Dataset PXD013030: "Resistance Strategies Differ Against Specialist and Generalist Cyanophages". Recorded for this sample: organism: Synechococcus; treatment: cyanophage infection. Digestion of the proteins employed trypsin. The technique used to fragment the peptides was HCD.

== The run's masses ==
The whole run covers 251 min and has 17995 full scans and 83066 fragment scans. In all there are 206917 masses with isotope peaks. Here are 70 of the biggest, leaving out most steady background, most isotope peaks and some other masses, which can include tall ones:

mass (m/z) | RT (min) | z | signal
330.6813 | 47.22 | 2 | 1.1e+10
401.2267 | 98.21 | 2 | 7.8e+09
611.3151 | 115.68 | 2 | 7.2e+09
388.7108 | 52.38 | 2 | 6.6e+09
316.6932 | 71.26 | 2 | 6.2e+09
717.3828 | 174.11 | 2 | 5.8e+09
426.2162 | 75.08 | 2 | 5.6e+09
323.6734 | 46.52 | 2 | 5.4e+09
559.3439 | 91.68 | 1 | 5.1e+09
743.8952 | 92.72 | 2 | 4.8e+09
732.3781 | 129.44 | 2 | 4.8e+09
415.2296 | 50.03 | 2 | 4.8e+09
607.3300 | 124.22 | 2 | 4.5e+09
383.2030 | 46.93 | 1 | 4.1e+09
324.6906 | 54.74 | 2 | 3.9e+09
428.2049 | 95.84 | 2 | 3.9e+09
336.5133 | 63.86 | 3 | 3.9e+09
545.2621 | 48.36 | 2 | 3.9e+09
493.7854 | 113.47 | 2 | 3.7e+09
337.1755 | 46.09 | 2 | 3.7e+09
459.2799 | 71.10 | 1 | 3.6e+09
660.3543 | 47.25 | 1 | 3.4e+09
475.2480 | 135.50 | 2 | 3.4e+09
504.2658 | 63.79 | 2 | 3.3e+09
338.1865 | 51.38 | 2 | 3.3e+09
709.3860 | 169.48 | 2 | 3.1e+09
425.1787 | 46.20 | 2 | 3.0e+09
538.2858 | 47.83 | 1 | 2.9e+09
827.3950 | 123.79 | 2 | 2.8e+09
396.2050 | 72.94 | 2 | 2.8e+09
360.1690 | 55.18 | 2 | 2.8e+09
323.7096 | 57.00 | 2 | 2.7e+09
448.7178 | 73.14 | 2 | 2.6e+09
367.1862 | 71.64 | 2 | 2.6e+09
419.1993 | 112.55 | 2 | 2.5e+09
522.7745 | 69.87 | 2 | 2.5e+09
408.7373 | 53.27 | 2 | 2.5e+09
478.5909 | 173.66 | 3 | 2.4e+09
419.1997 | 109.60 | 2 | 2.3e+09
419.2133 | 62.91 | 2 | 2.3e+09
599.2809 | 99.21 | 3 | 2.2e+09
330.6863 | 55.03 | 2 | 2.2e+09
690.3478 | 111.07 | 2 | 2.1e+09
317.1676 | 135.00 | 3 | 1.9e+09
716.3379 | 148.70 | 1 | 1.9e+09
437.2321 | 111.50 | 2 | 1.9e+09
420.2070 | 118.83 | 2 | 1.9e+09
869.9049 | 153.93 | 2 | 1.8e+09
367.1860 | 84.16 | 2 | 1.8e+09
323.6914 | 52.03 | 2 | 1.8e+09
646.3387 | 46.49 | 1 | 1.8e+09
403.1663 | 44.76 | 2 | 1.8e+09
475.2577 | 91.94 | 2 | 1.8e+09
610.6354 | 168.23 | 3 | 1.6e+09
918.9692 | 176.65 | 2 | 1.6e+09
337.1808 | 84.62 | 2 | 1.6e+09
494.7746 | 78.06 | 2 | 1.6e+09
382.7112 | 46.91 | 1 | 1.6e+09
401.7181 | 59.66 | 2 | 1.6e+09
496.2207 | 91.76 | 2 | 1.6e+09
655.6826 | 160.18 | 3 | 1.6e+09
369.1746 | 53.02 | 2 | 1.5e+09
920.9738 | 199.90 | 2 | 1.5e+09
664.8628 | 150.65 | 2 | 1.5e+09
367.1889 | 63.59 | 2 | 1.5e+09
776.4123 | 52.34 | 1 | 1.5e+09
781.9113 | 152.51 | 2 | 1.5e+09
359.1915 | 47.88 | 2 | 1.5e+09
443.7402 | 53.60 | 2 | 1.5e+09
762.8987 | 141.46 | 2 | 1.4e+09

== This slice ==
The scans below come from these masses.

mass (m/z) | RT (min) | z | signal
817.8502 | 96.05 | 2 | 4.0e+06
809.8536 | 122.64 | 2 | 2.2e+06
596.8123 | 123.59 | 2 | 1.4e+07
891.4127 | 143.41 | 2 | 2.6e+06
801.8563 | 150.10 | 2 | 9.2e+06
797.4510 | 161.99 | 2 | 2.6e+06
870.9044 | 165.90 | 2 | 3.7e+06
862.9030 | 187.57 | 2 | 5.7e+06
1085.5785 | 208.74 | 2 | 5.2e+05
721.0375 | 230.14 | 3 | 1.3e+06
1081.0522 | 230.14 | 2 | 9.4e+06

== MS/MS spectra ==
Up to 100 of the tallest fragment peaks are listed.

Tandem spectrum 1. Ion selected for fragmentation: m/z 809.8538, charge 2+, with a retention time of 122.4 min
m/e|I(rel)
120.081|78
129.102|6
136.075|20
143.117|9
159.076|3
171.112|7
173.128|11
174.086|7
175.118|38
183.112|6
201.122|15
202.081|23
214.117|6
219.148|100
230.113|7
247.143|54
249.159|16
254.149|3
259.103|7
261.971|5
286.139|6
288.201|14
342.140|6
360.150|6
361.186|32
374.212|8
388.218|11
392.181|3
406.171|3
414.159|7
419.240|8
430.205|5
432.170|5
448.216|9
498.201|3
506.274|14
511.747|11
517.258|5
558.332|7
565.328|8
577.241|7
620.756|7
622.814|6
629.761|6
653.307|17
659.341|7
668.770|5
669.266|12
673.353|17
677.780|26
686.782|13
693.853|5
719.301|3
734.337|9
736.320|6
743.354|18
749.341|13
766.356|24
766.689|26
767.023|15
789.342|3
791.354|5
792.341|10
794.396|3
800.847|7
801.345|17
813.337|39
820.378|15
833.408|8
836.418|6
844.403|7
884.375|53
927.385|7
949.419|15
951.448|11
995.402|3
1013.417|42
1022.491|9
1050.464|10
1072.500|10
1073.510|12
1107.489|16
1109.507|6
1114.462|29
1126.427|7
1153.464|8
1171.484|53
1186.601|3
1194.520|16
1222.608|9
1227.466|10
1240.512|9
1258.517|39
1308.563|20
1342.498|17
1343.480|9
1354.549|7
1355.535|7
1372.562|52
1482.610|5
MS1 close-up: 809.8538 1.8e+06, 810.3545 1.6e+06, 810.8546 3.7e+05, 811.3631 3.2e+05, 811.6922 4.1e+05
Top candidate: FVNSGTEAC[Carbamidomethyl]M[Oxidation]SMLR [0.99]
Annotated peaks:
- 120.081: imm(F)
- 159.076: int GT
- 174.086: int NS-CO
- 175.118: y1
- 202.081: int NS
- 214.117: int VN
- 219.148: a2
- 247.143: b2
- 259.103: int NSG
- 288.201: y2
- 360.150: int NSGT
- 361.186: b3
- 419.240: y3
- 430.205: b4-H2O
- 448.216: b4
- 506.274: y4
- 577.241: y10-H2O++
- 620.756: y11-H2O++
- 629.761: y11++
- 653.307: y5
- 677.780: y12-H2O++
- 686.782: y12++
- 736.320: y13++
- 749.341: y6-CH4SO
- 789.342: b8-NH3
- 800.847: parent-H2O++
- 801.345: parent-NH3++
- 813.337: y6
- 820.378: y7-CH4SO
- 884.375: y7
- 949.419: y8-CH4SO
- 995.402: y8-H2O
- 1013.417: y8
- 1050.464: y9-CH4SO
- 1107.489: y10-CH4SO
- 1114.462: y9
- 1153.464: y10-H2O
- 1171.484: y10
- 1194.520: y11-CH4SO
- 1240.512: y11-H2O
- 1258.517: y11
- 1308.563: y12-CH4SO
- 1354.549: y12-H2O
- 1355.535: y12-NH3
- 1372.562: y12

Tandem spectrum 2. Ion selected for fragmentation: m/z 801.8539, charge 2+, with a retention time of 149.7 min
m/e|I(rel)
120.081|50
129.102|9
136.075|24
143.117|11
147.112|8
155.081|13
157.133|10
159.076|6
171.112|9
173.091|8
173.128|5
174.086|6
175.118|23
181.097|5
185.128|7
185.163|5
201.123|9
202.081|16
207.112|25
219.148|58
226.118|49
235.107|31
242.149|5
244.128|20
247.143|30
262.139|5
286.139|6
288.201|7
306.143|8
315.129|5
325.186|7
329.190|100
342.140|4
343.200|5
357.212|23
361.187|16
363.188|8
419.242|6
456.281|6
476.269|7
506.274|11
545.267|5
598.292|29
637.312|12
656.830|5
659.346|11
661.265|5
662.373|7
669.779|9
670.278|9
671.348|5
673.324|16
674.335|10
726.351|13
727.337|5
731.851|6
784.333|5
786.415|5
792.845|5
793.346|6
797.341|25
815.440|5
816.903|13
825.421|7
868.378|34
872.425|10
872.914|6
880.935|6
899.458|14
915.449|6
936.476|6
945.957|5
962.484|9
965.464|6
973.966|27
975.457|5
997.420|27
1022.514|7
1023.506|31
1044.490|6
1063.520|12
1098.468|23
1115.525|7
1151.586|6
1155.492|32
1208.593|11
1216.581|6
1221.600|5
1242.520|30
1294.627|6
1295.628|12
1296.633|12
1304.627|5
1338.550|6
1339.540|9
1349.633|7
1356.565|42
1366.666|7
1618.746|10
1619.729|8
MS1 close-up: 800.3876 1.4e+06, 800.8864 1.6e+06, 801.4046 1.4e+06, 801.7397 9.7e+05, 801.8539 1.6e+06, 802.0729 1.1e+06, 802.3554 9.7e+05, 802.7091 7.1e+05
Compared with scan 1, this peptide measures about 16.00 Da lighter. Recurring here: scan 1's b2, b3, y1, y2, y3 and y4. Moved by the same mass: that scan's y5 to 637.312, y6 to 797.341, y7 to 868.378, y8 to 997.420, y9 to 1098.468.
Top candidate: FVNSGTEAC[Carbamidomethyl]MSMLR [0.99]
Annotated peaks:
- 120.081: imm(F)
- 175.118: y1
- 219.148: a2
- 247.143: b2
- 288.201: y2
- 361.187: b3
- 419.242: y3
- 506.274: y4
- 637.312: y5
- 669.779: y12-H2O++
- 670.278: y12-NH3++
- 792.845: parent-H2O++
- 793.346: parent-NH3++
- 797.341: y6
- 868.378: y7
- 997.420: y8
- 1098.468: y9
- 1155.492: y10
- 1242.520: y11
- 1338.550: y12-H2O
- 1339.540: y12-NH3
- 1356.565: y12
Likely interfering peptide: AYASGGASC[Carbamidomethyl]LSVLTDK, charge 2, m/z 800.39; its peaks: y1 147.112, b2 235.107, y2 262.139, b3 306.143, y3 363.188, y4 476.269, y6 662.373, y9 1022.514, y13 1294.627

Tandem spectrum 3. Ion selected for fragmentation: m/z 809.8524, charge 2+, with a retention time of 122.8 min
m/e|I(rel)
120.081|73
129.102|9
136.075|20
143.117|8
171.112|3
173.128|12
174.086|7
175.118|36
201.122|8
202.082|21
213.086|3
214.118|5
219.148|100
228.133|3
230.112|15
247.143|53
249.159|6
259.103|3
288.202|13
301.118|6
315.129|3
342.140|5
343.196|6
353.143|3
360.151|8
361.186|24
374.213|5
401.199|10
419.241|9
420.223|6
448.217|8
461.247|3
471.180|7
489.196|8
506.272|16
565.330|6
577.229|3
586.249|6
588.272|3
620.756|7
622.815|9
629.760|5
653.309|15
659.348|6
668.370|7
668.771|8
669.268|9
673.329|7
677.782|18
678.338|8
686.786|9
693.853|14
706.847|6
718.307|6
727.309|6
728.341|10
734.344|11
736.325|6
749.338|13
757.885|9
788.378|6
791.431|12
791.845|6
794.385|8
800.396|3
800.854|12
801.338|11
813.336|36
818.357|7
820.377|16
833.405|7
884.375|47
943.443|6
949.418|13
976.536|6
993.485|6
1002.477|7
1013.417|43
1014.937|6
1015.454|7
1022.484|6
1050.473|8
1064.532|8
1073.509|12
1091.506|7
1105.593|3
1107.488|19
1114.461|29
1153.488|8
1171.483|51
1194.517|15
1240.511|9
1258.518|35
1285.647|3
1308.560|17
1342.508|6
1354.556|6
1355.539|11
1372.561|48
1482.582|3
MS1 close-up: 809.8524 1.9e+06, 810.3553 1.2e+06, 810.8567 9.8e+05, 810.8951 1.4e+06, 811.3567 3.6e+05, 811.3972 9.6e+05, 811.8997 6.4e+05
Same precursor as scan 1 and at about the same time. Shared peaks include scan 1's y8, y9, y10, y11, y11++, y12, y12++ and y13++.
Top candidate: FVNSGTEAC[Carbamidomethyl]M[Oxidation]SMLR [0.99]
Annotated peaks:
- 120.081: imm(F)
- 174.086: int NS-CO
- 175.118: y1
- 202.082: int NS
- 214.118: int VN
- 219.148: a2
- 247.143: b2
- 259.103: int NSG
- 288.202: y2
- 360.151: int NSGT
- 361.186: b3
- 419.241: y3
- 420.223: a4
- 448.217: b4
- 506.272: y4
- 586.249: y10++
- 588.272: b6-H2O
- 620.756: y11-H2O++
- 629.760: y11++
- 653.309: y5
- 677.782: y12-H2O++
- 686.786: y12++
- 718.307: b7-NH3
- 727.309: y13-H2O++
- 736.325: y13++
- 749.338: y6-CH4SO
- 800.854: parent-H2O++
- 801.338: parent-NH3++
- 813.336: y6
- 820.377: y7-CH4SO
- 884.375: y7
- 949.418: y8-CH4SO
- 1013.417: y8
- 1050.473: y9-CH4SO
- 1107.488: y10-CH4SO
- 1114.461: y9
- 1153.488: y10-H2O
- 1171.483: y10
- 1194.517: y11-CH4SO
- 1240.511: y11-H2O
- 1258.518: y11
- 1308.560: y12-CH4SO
- 1354.556: y12-H2O
- 1355.539: y12-NH3
- 1372.561: y12

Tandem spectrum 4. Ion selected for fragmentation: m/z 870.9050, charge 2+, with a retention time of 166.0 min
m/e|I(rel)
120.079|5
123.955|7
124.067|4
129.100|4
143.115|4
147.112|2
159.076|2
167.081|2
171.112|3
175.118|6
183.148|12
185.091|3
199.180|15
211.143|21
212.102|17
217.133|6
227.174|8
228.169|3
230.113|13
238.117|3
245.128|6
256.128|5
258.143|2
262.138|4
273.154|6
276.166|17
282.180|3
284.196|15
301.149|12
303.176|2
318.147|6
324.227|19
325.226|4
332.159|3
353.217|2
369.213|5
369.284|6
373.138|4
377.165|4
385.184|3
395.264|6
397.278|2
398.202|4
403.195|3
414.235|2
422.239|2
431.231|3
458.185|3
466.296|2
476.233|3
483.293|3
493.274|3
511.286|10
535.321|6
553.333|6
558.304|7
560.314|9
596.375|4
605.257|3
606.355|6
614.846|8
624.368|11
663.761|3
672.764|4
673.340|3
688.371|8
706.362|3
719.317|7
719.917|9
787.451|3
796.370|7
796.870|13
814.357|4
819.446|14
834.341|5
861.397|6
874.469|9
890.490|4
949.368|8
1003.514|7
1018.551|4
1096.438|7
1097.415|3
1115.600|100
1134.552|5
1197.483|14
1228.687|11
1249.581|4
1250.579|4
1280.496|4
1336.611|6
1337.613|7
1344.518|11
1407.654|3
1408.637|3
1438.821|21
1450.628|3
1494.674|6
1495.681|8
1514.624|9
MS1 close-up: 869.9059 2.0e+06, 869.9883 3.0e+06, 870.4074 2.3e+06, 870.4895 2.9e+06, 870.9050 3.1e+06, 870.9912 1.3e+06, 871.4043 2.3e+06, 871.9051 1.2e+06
Top candidate: IIGIM[Oxidation]TFDDGGEVDDK [0.99]
Annotated peaks:
- 120.079: imm(F)
- 129.100: y1-H2O
- 147.112: y1
- 199.180: a2
- 227.174: b2
- 262.138: y2
- 284.196: b3
- 369.284: a4
- 377.165: y3
- 397.278: b4
- 476.233: y4
- 663.761: y12-H2O++
- 672.764: y12++
- 719.317: y7
- 814.357: y15++
- 834.341: y8
- 949.368: y9
- 1096.438: y10
- 1197.483: y11
- 1344.518: y12
- 1450.628: y14-CH4SO
- 1514.624: y14

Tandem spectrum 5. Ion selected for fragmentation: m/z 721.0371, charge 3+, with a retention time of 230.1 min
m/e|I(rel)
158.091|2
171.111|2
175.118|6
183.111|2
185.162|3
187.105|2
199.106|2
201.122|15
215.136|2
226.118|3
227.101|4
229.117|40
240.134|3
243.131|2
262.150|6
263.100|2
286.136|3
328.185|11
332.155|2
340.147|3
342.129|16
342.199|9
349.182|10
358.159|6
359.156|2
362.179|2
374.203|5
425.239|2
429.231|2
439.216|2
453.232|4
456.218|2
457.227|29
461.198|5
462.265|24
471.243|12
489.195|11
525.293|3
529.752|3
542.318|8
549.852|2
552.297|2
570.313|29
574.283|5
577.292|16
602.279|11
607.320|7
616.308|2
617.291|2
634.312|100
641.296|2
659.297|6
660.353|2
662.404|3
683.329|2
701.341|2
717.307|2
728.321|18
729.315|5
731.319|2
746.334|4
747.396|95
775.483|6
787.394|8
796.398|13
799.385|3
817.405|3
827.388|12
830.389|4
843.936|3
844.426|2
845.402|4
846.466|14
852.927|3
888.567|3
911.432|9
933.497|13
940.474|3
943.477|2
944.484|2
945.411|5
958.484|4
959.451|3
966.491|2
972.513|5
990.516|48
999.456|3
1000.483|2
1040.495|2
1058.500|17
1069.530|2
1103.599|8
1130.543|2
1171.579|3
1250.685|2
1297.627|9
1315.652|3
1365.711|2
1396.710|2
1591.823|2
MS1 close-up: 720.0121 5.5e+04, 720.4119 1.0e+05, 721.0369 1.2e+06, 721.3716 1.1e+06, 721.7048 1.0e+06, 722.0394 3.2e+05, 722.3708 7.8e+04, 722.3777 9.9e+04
Top candidate: VEVEIPEDFLGSVIGDLSSR [0.99]
Annotated peaks:
- 158.091: y1-NH3
- 171.111: int LG
- 175.118: y1
- 187.105: int SV
- 199.106: int PE-CO
- 201.122: a2
- 215.136: int EI-CO
- 227.101: int PE
- 229.117: b2
- 243.131: int EI
- 262.150: y2
- 263.100: int DF
- 286.136: int IGD
- 328.185: b3
- 332.155: y3-NH3
- 340.147: int EVE-H2O
- 342.129: int PED
- 342.199: int VEI
- 349.182: y3
- 358.159: int EVE
- 374.203: y7++
- 429.231: a4
- 439.216: b4-H2O
- 457.227: b4
- 462.265: y4
- 471.243: int EVEI
- 489.195: int PEDF
- 542.318: a5
- 570.313: b5
- 577.292: y5
- 602.279: int PEDFL
- 616.308: y6-H2O
- 617.291: y6-NH3
- 634.312: y6
- 659.297: int PEDFLG
- 747.396: y7
- 787.394: y15-H2O++
- 796.398: b7
- 843.936: y16-H2O++
- 844.426: y16-NH3++
- 846.466: y8
- 911.432: b8
- 933.497: y9
- 958.484: y18-NH3++
- 972.513: y10-H2O
- 990.516: y10
- 1040.495: b9-H2O
- 1058.500: b9
- 1103.599: y11
- 1171.579: b10
- 1297.627: b12-H2O

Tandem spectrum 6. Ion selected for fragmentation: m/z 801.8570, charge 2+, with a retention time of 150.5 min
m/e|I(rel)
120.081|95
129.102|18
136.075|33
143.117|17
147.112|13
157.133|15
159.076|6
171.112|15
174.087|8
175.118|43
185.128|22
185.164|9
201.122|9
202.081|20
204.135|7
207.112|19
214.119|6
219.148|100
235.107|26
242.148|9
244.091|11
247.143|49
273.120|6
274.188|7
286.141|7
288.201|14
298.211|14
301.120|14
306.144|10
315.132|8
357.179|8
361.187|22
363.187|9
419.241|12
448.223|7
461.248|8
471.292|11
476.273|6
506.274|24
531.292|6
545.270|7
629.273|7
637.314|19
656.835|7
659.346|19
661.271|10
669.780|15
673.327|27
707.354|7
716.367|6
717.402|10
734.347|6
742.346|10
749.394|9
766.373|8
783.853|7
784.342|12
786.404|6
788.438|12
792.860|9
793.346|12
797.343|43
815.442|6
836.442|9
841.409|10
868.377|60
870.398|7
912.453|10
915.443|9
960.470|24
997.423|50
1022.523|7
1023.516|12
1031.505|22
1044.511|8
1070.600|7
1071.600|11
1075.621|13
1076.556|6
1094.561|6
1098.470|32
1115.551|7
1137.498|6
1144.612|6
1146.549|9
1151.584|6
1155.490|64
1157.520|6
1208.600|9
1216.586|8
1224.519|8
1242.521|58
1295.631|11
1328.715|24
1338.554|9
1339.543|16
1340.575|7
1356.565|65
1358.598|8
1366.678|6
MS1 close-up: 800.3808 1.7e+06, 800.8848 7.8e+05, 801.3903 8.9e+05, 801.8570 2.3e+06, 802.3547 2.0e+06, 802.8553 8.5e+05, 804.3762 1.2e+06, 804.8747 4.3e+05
The same precursor as scan 2. The peaks in common include that scan's y5, y6, y7, y8, y9, y10, y11 and y12.
Top candidate: FVNSGTEAC[Carbamidomethyl]MSMLR [0.99]
Annotated peaks:
- 120.081: imm(F)
- 159.076: int GT
- 174.087: int NS-CO
- 175.118: y1
- 202.081: int NS
- 214.119: int VN
- 219.148: a2
- 247.143: b2
- 288.201: y2
- 361.187: b3
- 419.241: y3
- 506.274: y4
- 637.314: y5
- 669.780: y12-H2O++
- 793.346: parent-NH3++
- 797.343: y6
- 868.377: y7
- 997.423: y8
- 1098.470: y9
- 1155.490: y10
- 1224.519: y11-H2O
- 1242.521: y11
- 1338.554: y12-H2O
- 1339.543: y12-NH3
- 1356.565: y12

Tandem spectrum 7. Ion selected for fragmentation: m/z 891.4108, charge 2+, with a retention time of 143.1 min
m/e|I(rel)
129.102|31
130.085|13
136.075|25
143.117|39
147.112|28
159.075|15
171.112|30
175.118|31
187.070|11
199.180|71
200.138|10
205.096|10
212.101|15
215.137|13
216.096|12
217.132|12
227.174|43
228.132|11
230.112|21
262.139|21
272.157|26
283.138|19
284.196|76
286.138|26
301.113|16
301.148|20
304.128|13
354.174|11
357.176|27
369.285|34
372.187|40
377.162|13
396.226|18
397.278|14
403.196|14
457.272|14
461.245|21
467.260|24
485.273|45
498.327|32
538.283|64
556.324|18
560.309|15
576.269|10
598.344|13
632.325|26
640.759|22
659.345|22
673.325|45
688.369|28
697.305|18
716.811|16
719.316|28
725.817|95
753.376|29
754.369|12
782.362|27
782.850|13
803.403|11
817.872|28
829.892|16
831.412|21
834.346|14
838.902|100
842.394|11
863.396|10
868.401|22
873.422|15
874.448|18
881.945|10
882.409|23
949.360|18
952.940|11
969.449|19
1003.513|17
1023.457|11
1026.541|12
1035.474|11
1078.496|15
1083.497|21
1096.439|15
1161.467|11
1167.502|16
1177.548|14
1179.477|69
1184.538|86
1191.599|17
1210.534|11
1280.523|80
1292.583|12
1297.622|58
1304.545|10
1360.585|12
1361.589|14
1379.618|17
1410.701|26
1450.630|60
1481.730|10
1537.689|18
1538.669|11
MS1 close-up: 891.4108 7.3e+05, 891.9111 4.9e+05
Relative to scan 4, this peptide measures about 41.01 Da heavier. Shared peaks include that scan's b4, y1, y2, y3, y7, y8, y9 and y10.
Top candidate: IIGIM[Carbamidomethyl]TFDDGGEVDDK [0.70]
Annotated peaks:
- 129.102: y1-H2O
- 130.085: y1-NH3
- 147.112: y1
- 199.180: a2
- 227.174: b2
- 262.139: y2
- 284.196: b3
- 369.285: a4
- 377.162: y3
- 397.278: b4
- 719.316: y7
- 834.346: y8
- 882.409: parent-H2O++
- 949.360: y9
- 1096.439: y10
- 1177.548: b11
- 1179.477: y11-H2O

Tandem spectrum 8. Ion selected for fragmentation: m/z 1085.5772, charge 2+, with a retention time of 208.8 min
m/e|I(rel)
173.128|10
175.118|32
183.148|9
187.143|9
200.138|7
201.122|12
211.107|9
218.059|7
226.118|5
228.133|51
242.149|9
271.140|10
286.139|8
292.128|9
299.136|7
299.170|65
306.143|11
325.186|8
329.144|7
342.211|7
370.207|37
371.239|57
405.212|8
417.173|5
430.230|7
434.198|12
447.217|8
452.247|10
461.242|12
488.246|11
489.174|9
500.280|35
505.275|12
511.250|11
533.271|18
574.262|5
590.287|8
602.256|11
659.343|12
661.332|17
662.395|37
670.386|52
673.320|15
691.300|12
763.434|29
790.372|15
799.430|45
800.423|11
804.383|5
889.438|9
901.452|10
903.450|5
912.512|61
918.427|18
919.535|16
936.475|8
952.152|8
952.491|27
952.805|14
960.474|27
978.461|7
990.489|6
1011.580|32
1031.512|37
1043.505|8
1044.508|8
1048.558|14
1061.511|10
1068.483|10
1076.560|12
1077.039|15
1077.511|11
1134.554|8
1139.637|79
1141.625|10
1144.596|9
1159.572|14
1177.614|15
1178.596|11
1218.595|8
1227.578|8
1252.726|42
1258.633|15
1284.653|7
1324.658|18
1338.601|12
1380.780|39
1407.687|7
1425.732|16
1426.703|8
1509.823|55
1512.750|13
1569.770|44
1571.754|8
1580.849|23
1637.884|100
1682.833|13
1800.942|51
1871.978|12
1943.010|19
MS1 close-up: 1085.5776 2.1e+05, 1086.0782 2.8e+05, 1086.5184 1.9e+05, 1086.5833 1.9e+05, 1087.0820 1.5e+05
Top candidate: VQAAYGAEQIQVLEGLEPVR [0.99]
Annotated peaks:
- 175.118: y1
- 200.138: a2
- 211.107: b2-NH3
- 228.133: b2
- 242.149: int QI
- 271.140: int QAA
- 292.128: int AYG
- 299.170: b3
- 306.143: int AAY
- 329.144: int AEQ
- 342.211: a4
- 370.207: b4
- 371.239: y3
- 500.280: y4
- 505.275: a5
- 533.271: b5
- 590.287: b6
- 661.332: b7
- 670.386: y6
- 790.372: b8
- 799.430: y7
- 912.512: y8
- 918.427: b9
- 1011.580: y9
- 1031.512: b10
- 1076.560: parent-H2O++
- 1139.637: y10
- 1159.572: b11
- 1252.726: y11
- 1258.633: b12
- 1380.780: y12
- 1509.823: y13
- 1580.849: y14
- 1637.884: y15
- 1800.942: y16
- 1871.978: y17
- 1943.010: y18

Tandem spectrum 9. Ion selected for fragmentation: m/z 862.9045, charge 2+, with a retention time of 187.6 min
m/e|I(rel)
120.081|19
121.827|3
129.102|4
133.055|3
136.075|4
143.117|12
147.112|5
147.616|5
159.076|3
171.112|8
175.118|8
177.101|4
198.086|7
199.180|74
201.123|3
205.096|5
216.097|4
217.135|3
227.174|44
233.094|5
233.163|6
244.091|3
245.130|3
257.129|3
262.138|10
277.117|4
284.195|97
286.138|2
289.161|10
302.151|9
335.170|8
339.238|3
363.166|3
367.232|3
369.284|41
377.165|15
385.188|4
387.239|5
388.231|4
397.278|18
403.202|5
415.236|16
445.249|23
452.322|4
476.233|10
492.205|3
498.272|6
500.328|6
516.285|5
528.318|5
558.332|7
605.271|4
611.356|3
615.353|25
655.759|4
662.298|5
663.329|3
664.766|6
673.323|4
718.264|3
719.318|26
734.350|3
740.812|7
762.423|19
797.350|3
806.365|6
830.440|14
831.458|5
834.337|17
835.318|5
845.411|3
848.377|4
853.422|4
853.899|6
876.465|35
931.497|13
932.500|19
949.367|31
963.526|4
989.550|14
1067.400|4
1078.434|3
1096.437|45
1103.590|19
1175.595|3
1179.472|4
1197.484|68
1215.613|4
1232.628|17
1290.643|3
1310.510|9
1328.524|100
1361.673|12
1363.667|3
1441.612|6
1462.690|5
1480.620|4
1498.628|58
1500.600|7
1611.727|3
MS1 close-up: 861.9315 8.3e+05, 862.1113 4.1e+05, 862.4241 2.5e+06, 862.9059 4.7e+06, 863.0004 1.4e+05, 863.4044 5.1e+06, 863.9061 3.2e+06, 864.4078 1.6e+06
Compared with scan 4, this peptide measures about 16.00 Da lighter. Shared peaks include that scan's y2, y3, y4, y7, y8, y9, y10 and y11. Moved by the same mass, divided by the ion's charge: that scan's y12 to 1328.524, y12++ to 664.766, y14 to 1498.628, y15++ to 806.365.
Top candidate: IIGIMTFDDGGEVDDK [0.99]
Annotated peaks:
- 120.081: imm(F)
- 129.102: y1-H2O
- 143.117: int IG-CO
- 147.112: y1
- 171.112: int IG
- 199.180: a2
- 217.135: int IM-CO
- 227.174: b2
- 233.094: int MT
- 244.091: int GGE
- 245.130: int IM
- 262.138: y2
- 284.195: b3
- 286.138: int GEV
- 302.151: int GIM
- 369.284: a4
- 377.165: y3
- 397.278: b4
- 403.202: int GIMT
- 415.236: int IGIM
- 476.233: y4
- 528.318: b5
- 605.271: y5
- 611.356: b6-H2O
- 655.759: y12-H2O++
- 662.298: y6
- 664.766: y12++
- 719.318: y7
- 740.812: y14-H2O++
- 797.350: y15-H2O++
- 806.365: y15++
- 834.337: y8
- 853.899: parent-H2O++
- 949.367: y9
- 1078.434: y10-H2O
- 1096.437: y10
- 1179.472: y11-H2O
- 1197.484: y11
- 1310.510: y12-H2O
- 1328.524: y12
- 1441.612: y13
- 1480.620: y14-H2O
- 1498.628: y14
Likely interfering peptide: ASGFEENLNFGIGVNR, charge 2, m/z 862.42; its peaks: b2 159.076, y1 175.118, b3 216.097, y2 289.161, b4 363.166, y3 388.231, y4 445.249, b5 492.205, y5 558.332, y6 615.353, y7 762.423, b8 848.377, y8 876.465, y9 989.550, y10 1103.590, y11 1232.628, y12 1361.673

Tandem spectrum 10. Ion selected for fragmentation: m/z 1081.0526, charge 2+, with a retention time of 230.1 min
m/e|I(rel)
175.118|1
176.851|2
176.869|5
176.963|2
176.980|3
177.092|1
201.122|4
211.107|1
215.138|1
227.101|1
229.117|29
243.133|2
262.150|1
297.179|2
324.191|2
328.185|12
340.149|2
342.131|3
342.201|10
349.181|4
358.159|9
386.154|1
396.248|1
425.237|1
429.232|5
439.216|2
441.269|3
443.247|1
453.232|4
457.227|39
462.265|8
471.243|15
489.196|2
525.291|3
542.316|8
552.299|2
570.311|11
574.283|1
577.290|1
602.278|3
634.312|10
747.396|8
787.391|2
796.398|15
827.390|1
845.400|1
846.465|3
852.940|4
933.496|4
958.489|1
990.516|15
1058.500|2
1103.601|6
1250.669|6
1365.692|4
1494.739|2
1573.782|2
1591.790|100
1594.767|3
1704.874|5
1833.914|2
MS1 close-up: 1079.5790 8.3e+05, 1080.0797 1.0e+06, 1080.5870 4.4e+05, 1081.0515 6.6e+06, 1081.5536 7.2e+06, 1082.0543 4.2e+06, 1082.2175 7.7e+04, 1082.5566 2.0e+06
Same neutral mass as scan 5, in a different charge state and at about the same time. Shared peaks include that scan's y4, y5, y6, y7, y8, y9, y10 and y11.
Top candidate: VEVEIPEDFLGSVIGDLSSR [0.99]
Annotated peaks:
- 175.118: y1
- 201.122: a2
- 211.107: b2-H2O
- 215.138: int EI-CO
- 227.101: int PE
- 229.117: b2
- 243.133: int EI
- 262.150: y2
- 324.191: int VEI-H2O
- 328.185: b3
- 340.149: int EVE-H2O
- 342.131: int PED
- 342.201: int VEI
- 349.181: y3
- 358.159: int EVE
- 429.232: a4
- 439.216: b4-H2O
- 457.227: b4
- 462.265: y4
- 471.243: int EVEI
- 489.196: int PEDF
- 542.316: a5
- 552.299: y11++
- 570.311: b5
- 577.290: y5
- 602.278: int PEDFL
- 634.312: y6
- 747.396: y7
- 787.391: y15-H2O++
- 796.398: b7
- 846.465: y8
- 852.940: y16++
- 933.496: y9
- 958.489: y18-NH3++
- 990.516: y10
- 1058.500: b9
- 1103.601: y11
- 1250.669: y12
- 1365.692: y13
- 1494.739: y14
- 1573.782: y15-H2O
- 1591.790: y15
- 1704.874: y16
- 1833.914: y17

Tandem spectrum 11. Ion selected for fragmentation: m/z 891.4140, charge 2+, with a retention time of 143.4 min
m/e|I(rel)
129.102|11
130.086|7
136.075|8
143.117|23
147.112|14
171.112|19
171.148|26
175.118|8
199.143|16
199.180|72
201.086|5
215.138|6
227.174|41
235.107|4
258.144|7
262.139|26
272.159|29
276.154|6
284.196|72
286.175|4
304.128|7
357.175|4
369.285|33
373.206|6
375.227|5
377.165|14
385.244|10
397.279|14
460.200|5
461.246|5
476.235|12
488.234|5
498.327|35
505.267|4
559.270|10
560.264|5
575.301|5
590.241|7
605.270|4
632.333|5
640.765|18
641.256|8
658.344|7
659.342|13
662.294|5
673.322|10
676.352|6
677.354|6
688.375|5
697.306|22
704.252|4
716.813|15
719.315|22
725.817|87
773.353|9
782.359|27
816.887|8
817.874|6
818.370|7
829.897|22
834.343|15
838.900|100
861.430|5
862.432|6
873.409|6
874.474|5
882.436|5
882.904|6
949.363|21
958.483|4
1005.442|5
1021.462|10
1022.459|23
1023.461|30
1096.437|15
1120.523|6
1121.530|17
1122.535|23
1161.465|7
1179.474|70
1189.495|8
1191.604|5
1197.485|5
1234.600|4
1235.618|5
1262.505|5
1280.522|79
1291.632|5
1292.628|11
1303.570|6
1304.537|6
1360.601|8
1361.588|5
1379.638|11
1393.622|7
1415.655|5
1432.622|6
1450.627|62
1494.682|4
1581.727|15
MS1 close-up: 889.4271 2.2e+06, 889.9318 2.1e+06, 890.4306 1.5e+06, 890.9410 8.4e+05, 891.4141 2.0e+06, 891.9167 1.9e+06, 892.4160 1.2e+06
Compared with scan 9, this peptide measures about 57.02 Da heavier. The peaks in common include that scan's y4, y5, y6, y7, y8, y9, y10 and y11.
Top candidate: IIGIM[Carbamidomethyl]TFDDGGEVDDK [0.75]
Annotated peaks:
- 129.102: y1-H2O
- 130.086: y1-NH3
- 147.112: y1
- 199.180: a2
- 227.174: b2
- 262.139: y2
- 284.196: b3
- 369.285: a4
- 377.165: y3
- 397.279: b4
- 476.235: y4
- 590.241: y11-H2O++
- 605.270: y5
- 662.294: y6
- 719.315: y7
- 834.343: y8
- 882.904: parent-NH3++
- 949.363: y9
- 1096.437: y10
- 1120.523: b10
- 1179.474: y11-H2O
- 1197.485: y11

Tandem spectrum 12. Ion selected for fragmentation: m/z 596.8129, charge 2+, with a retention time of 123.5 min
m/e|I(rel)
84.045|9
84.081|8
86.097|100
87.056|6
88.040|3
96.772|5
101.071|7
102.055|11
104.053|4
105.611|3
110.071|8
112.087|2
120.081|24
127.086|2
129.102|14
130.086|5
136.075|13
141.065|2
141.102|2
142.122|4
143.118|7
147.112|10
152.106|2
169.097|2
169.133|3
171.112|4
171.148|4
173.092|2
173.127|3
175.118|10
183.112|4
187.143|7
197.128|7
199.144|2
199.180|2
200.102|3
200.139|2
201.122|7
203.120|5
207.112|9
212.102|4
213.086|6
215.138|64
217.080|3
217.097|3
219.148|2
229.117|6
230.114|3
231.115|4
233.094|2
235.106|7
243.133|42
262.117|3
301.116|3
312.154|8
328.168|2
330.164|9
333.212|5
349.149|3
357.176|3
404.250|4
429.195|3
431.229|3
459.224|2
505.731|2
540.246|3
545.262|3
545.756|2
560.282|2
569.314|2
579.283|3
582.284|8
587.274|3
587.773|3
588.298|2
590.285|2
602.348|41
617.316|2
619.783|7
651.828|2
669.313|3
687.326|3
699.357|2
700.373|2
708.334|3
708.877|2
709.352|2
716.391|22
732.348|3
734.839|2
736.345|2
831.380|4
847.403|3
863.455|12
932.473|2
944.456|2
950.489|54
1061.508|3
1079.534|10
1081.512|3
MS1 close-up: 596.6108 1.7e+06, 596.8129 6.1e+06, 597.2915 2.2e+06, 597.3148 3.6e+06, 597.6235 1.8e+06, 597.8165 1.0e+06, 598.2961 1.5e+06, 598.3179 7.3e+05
Top candidate: LESFNPTASVK [0.99]
Annotated peaks:
- 84.045: imm(E-H2O)
- 84.081: imm(K-NH3)
- 86.097: imm(L/I)
- 87.056: imm(N)
- 102.055: imm(E)
- 120.081: imm(F)
- 129.102: y1-H2O
- 130.086: y1-NH3
- 147.112: y1
- 173.092: int TA
- 207.112: int SF-CO
- 212.102: int NP
- 215.138: a2
- 217.080: int ES
- 217.097: int SF-H2O
- 235.106: int SF
- 243.133: b2
- 262.117: int FN
- 312.154: b3-H2O
- 330.164: b3
- 333.212: y3
- 349.149: int SFN
- 357.176: int PTAS
- 404.250: y4
- 459.224: b4-H2O
- 588.298: parent-NH3++
- 602.348: y6
- 716.391: y7
- 863.455: y8
- 932.473: y9-H2O
- 950.489: y9
- 1079.534: y10

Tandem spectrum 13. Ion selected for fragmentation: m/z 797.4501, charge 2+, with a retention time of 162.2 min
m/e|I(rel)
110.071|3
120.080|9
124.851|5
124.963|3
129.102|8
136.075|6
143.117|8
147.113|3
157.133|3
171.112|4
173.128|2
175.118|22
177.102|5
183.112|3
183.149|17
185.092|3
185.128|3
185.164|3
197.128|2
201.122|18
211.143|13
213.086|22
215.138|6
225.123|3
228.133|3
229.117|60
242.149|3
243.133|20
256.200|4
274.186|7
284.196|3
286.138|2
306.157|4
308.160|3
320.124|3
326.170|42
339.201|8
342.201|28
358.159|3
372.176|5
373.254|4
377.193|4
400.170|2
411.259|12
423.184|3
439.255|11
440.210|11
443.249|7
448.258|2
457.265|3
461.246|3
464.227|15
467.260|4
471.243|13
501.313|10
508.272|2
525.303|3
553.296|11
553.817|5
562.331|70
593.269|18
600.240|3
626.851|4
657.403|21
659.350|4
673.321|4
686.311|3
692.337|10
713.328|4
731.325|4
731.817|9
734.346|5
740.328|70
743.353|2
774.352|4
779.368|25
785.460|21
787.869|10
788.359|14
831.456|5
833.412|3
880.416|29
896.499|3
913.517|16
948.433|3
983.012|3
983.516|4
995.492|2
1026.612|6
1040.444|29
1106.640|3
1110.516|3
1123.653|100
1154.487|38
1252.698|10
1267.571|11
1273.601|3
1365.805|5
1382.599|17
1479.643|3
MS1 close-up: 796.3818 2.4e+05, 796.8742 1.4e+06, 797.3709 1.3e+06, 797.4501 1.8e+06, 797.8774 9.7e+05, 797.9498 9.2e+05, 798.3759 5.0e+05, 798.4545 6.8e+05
Top candidate: VELEPLQQGVQVVR [0.99]
Annotated peaks:
- 175.118: y1
- 201.122: a2
- 229.117: b2
- 274.186: y2
- 339.201: int PLQ
- 342.201: b3
- 372.176: int ELE
- 373.254: y3
- 443.249: a4
- 457.265: y8++
- 467.260: int PLQQ
- 471.243: b4
- 501.313: y4
- 553.817: y10-NH3++
- 562.331: y10++
- 626.851: y11++
- 657.403: y6
- 785.460: y7
- 896.499: y8-NH3
- 913.517: y8
- 1123.653: y10
- 1252.698: y11
Likely interfering peptide: LPDLNC[Carbamidomethyl]TSVESAMR, charge 2, m/z 796.87; its peaks: b2 211.143, y2 306.157, b3 326.170, y3 377.193, b4 439.255, y4 464.227, b5 553.296, y5 593.269, y6 692.337, b6 713.328, y7 779.368, y8 880.416, y9 1040.444, y10 1154.487, y11 1267.571, y12 1382.599, y13 1479.643

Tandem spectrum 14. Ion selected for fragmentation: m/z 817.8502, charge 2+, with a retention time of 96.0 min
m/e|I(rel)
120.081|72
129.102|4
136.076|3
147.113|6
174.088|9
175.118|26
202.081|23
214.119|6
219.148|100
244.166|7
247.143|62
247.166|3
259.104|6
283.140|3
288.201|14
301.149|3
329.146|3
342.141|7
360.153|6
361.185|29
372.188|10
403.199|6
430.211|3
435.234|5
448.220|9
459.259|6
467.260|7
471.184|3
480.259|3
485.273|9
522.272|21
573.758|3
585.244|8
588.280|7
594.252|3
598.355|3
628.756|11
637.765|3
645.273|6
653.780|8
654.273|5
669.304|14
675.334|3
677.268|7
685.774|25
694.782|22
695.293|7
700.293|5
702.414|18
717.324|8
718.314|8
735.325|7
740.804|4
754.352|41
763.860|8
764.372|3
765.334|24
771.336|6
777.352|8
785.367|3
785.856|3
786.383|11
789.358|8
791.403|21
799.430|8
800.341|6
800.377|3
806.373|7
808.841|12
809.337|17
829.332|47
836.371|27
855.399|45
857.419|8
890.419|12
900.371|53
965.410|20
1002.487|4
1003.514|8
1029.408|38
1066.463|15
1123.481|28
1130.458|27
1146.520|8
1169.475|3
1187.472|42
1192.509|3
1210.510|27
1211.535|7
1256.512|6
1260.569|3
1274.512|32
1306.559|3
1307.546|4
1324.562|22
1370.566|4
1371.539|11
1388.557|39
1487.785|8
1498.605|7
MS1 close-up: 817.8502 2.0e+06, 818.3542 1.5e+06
Relative to scan 1, this peptide measures about 15.99 Da heavier. Recurring here: scan 1's b2, b3, b4, y1 and y2. Shifted by that mass: that scan's y3 to 435.234, y4 to 522.272, y5 to 669.304, y6 to 829.332, y7 to 900.371.
Top candidate: FVNSGTEAC[Carbamidomethyl]M[Oxidation]SM[Oxidation]LR [0.99]
Annotated peaks:
- 120.081: imm(F)
- 174.088: int NS-CO
- 175.118: y1
- 202.081: int NS
- 214.119: int VN
- 219.148: a2
- 247.143: b2
- 259.104: int NSG
- 283.140: int VNS-H2O
- 288.201: y2
- 301.149: int VNS
- 360.153: int NSGT
- 361.185: b3
- 430.211: b4-H2O
- 435.234: y3
- 448.220: b4
- 522.272: y4
- 585.244: y10-H2O++
- 588.280: b6-H2O
- 594.252: y10++
- 628.756: y11-H2O++
- 637.765: y11++
- 669.304: y5
- 685.774: y12-H2O++
- 694.782: y12++
- 717.324: b7-H2O
- 735.325: b7
- 765.334: y6-CH4SO
- 806.373: b8
- 808.841: parent-H2O++
- 809.337: parent-NH3++
- 829.332: y6
- 836.371: y7-CH4SO
- 900.371: y7
- 965.410: y8-CH4SO
- 1029.408: y8
- 1066.463: y9-CH4SO
- 1123.481: y10-CH4SO
- 1130.458: y9
- 1169.475: y10-H2O
- 1187.472: y10
- 1210.510: y11-CH4SO
- 1256.512: y11-H2O
- 1274.512: y11
- 1324.562: y12-CH4SO
- 1371.539: y12-NH3
- 1388.557: y12

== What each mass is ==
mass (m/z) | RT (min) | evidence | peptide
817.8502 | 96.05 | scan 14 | FVNSGTEAC[Carbamidomethyl]M[Oxidation]SM[Oxidation]LR
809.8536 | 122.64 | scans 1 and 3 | FVNSGTEAC[Carbamidomethyl]M[Oxidation]SMLR
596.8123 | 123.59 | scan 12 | LESFNPTASVK
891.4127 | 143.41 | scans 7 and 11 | IIGIM[Carbamidomethyl]TFDDGGEVDDK (uncertain)
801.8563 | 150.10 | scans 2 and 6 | FVNSGTEAC[Carbamidomethyl]MSMLR
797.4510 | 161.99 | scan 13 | VELEPLQQGVQVVR
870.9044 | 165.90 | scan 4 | IIGIM[Oxidation]TFDDGGEVDDK
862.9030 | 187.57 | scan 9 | IIGIMTFDDGGEVDDK
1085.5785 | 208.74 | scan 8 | VQAAYGAEQIQVLEGLEPVR
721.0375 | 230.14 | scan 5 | VEVEIPEDFLGSVIGDLSSR
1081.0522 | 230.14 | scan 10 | VEVEIPEDFLGSVIGDLSSR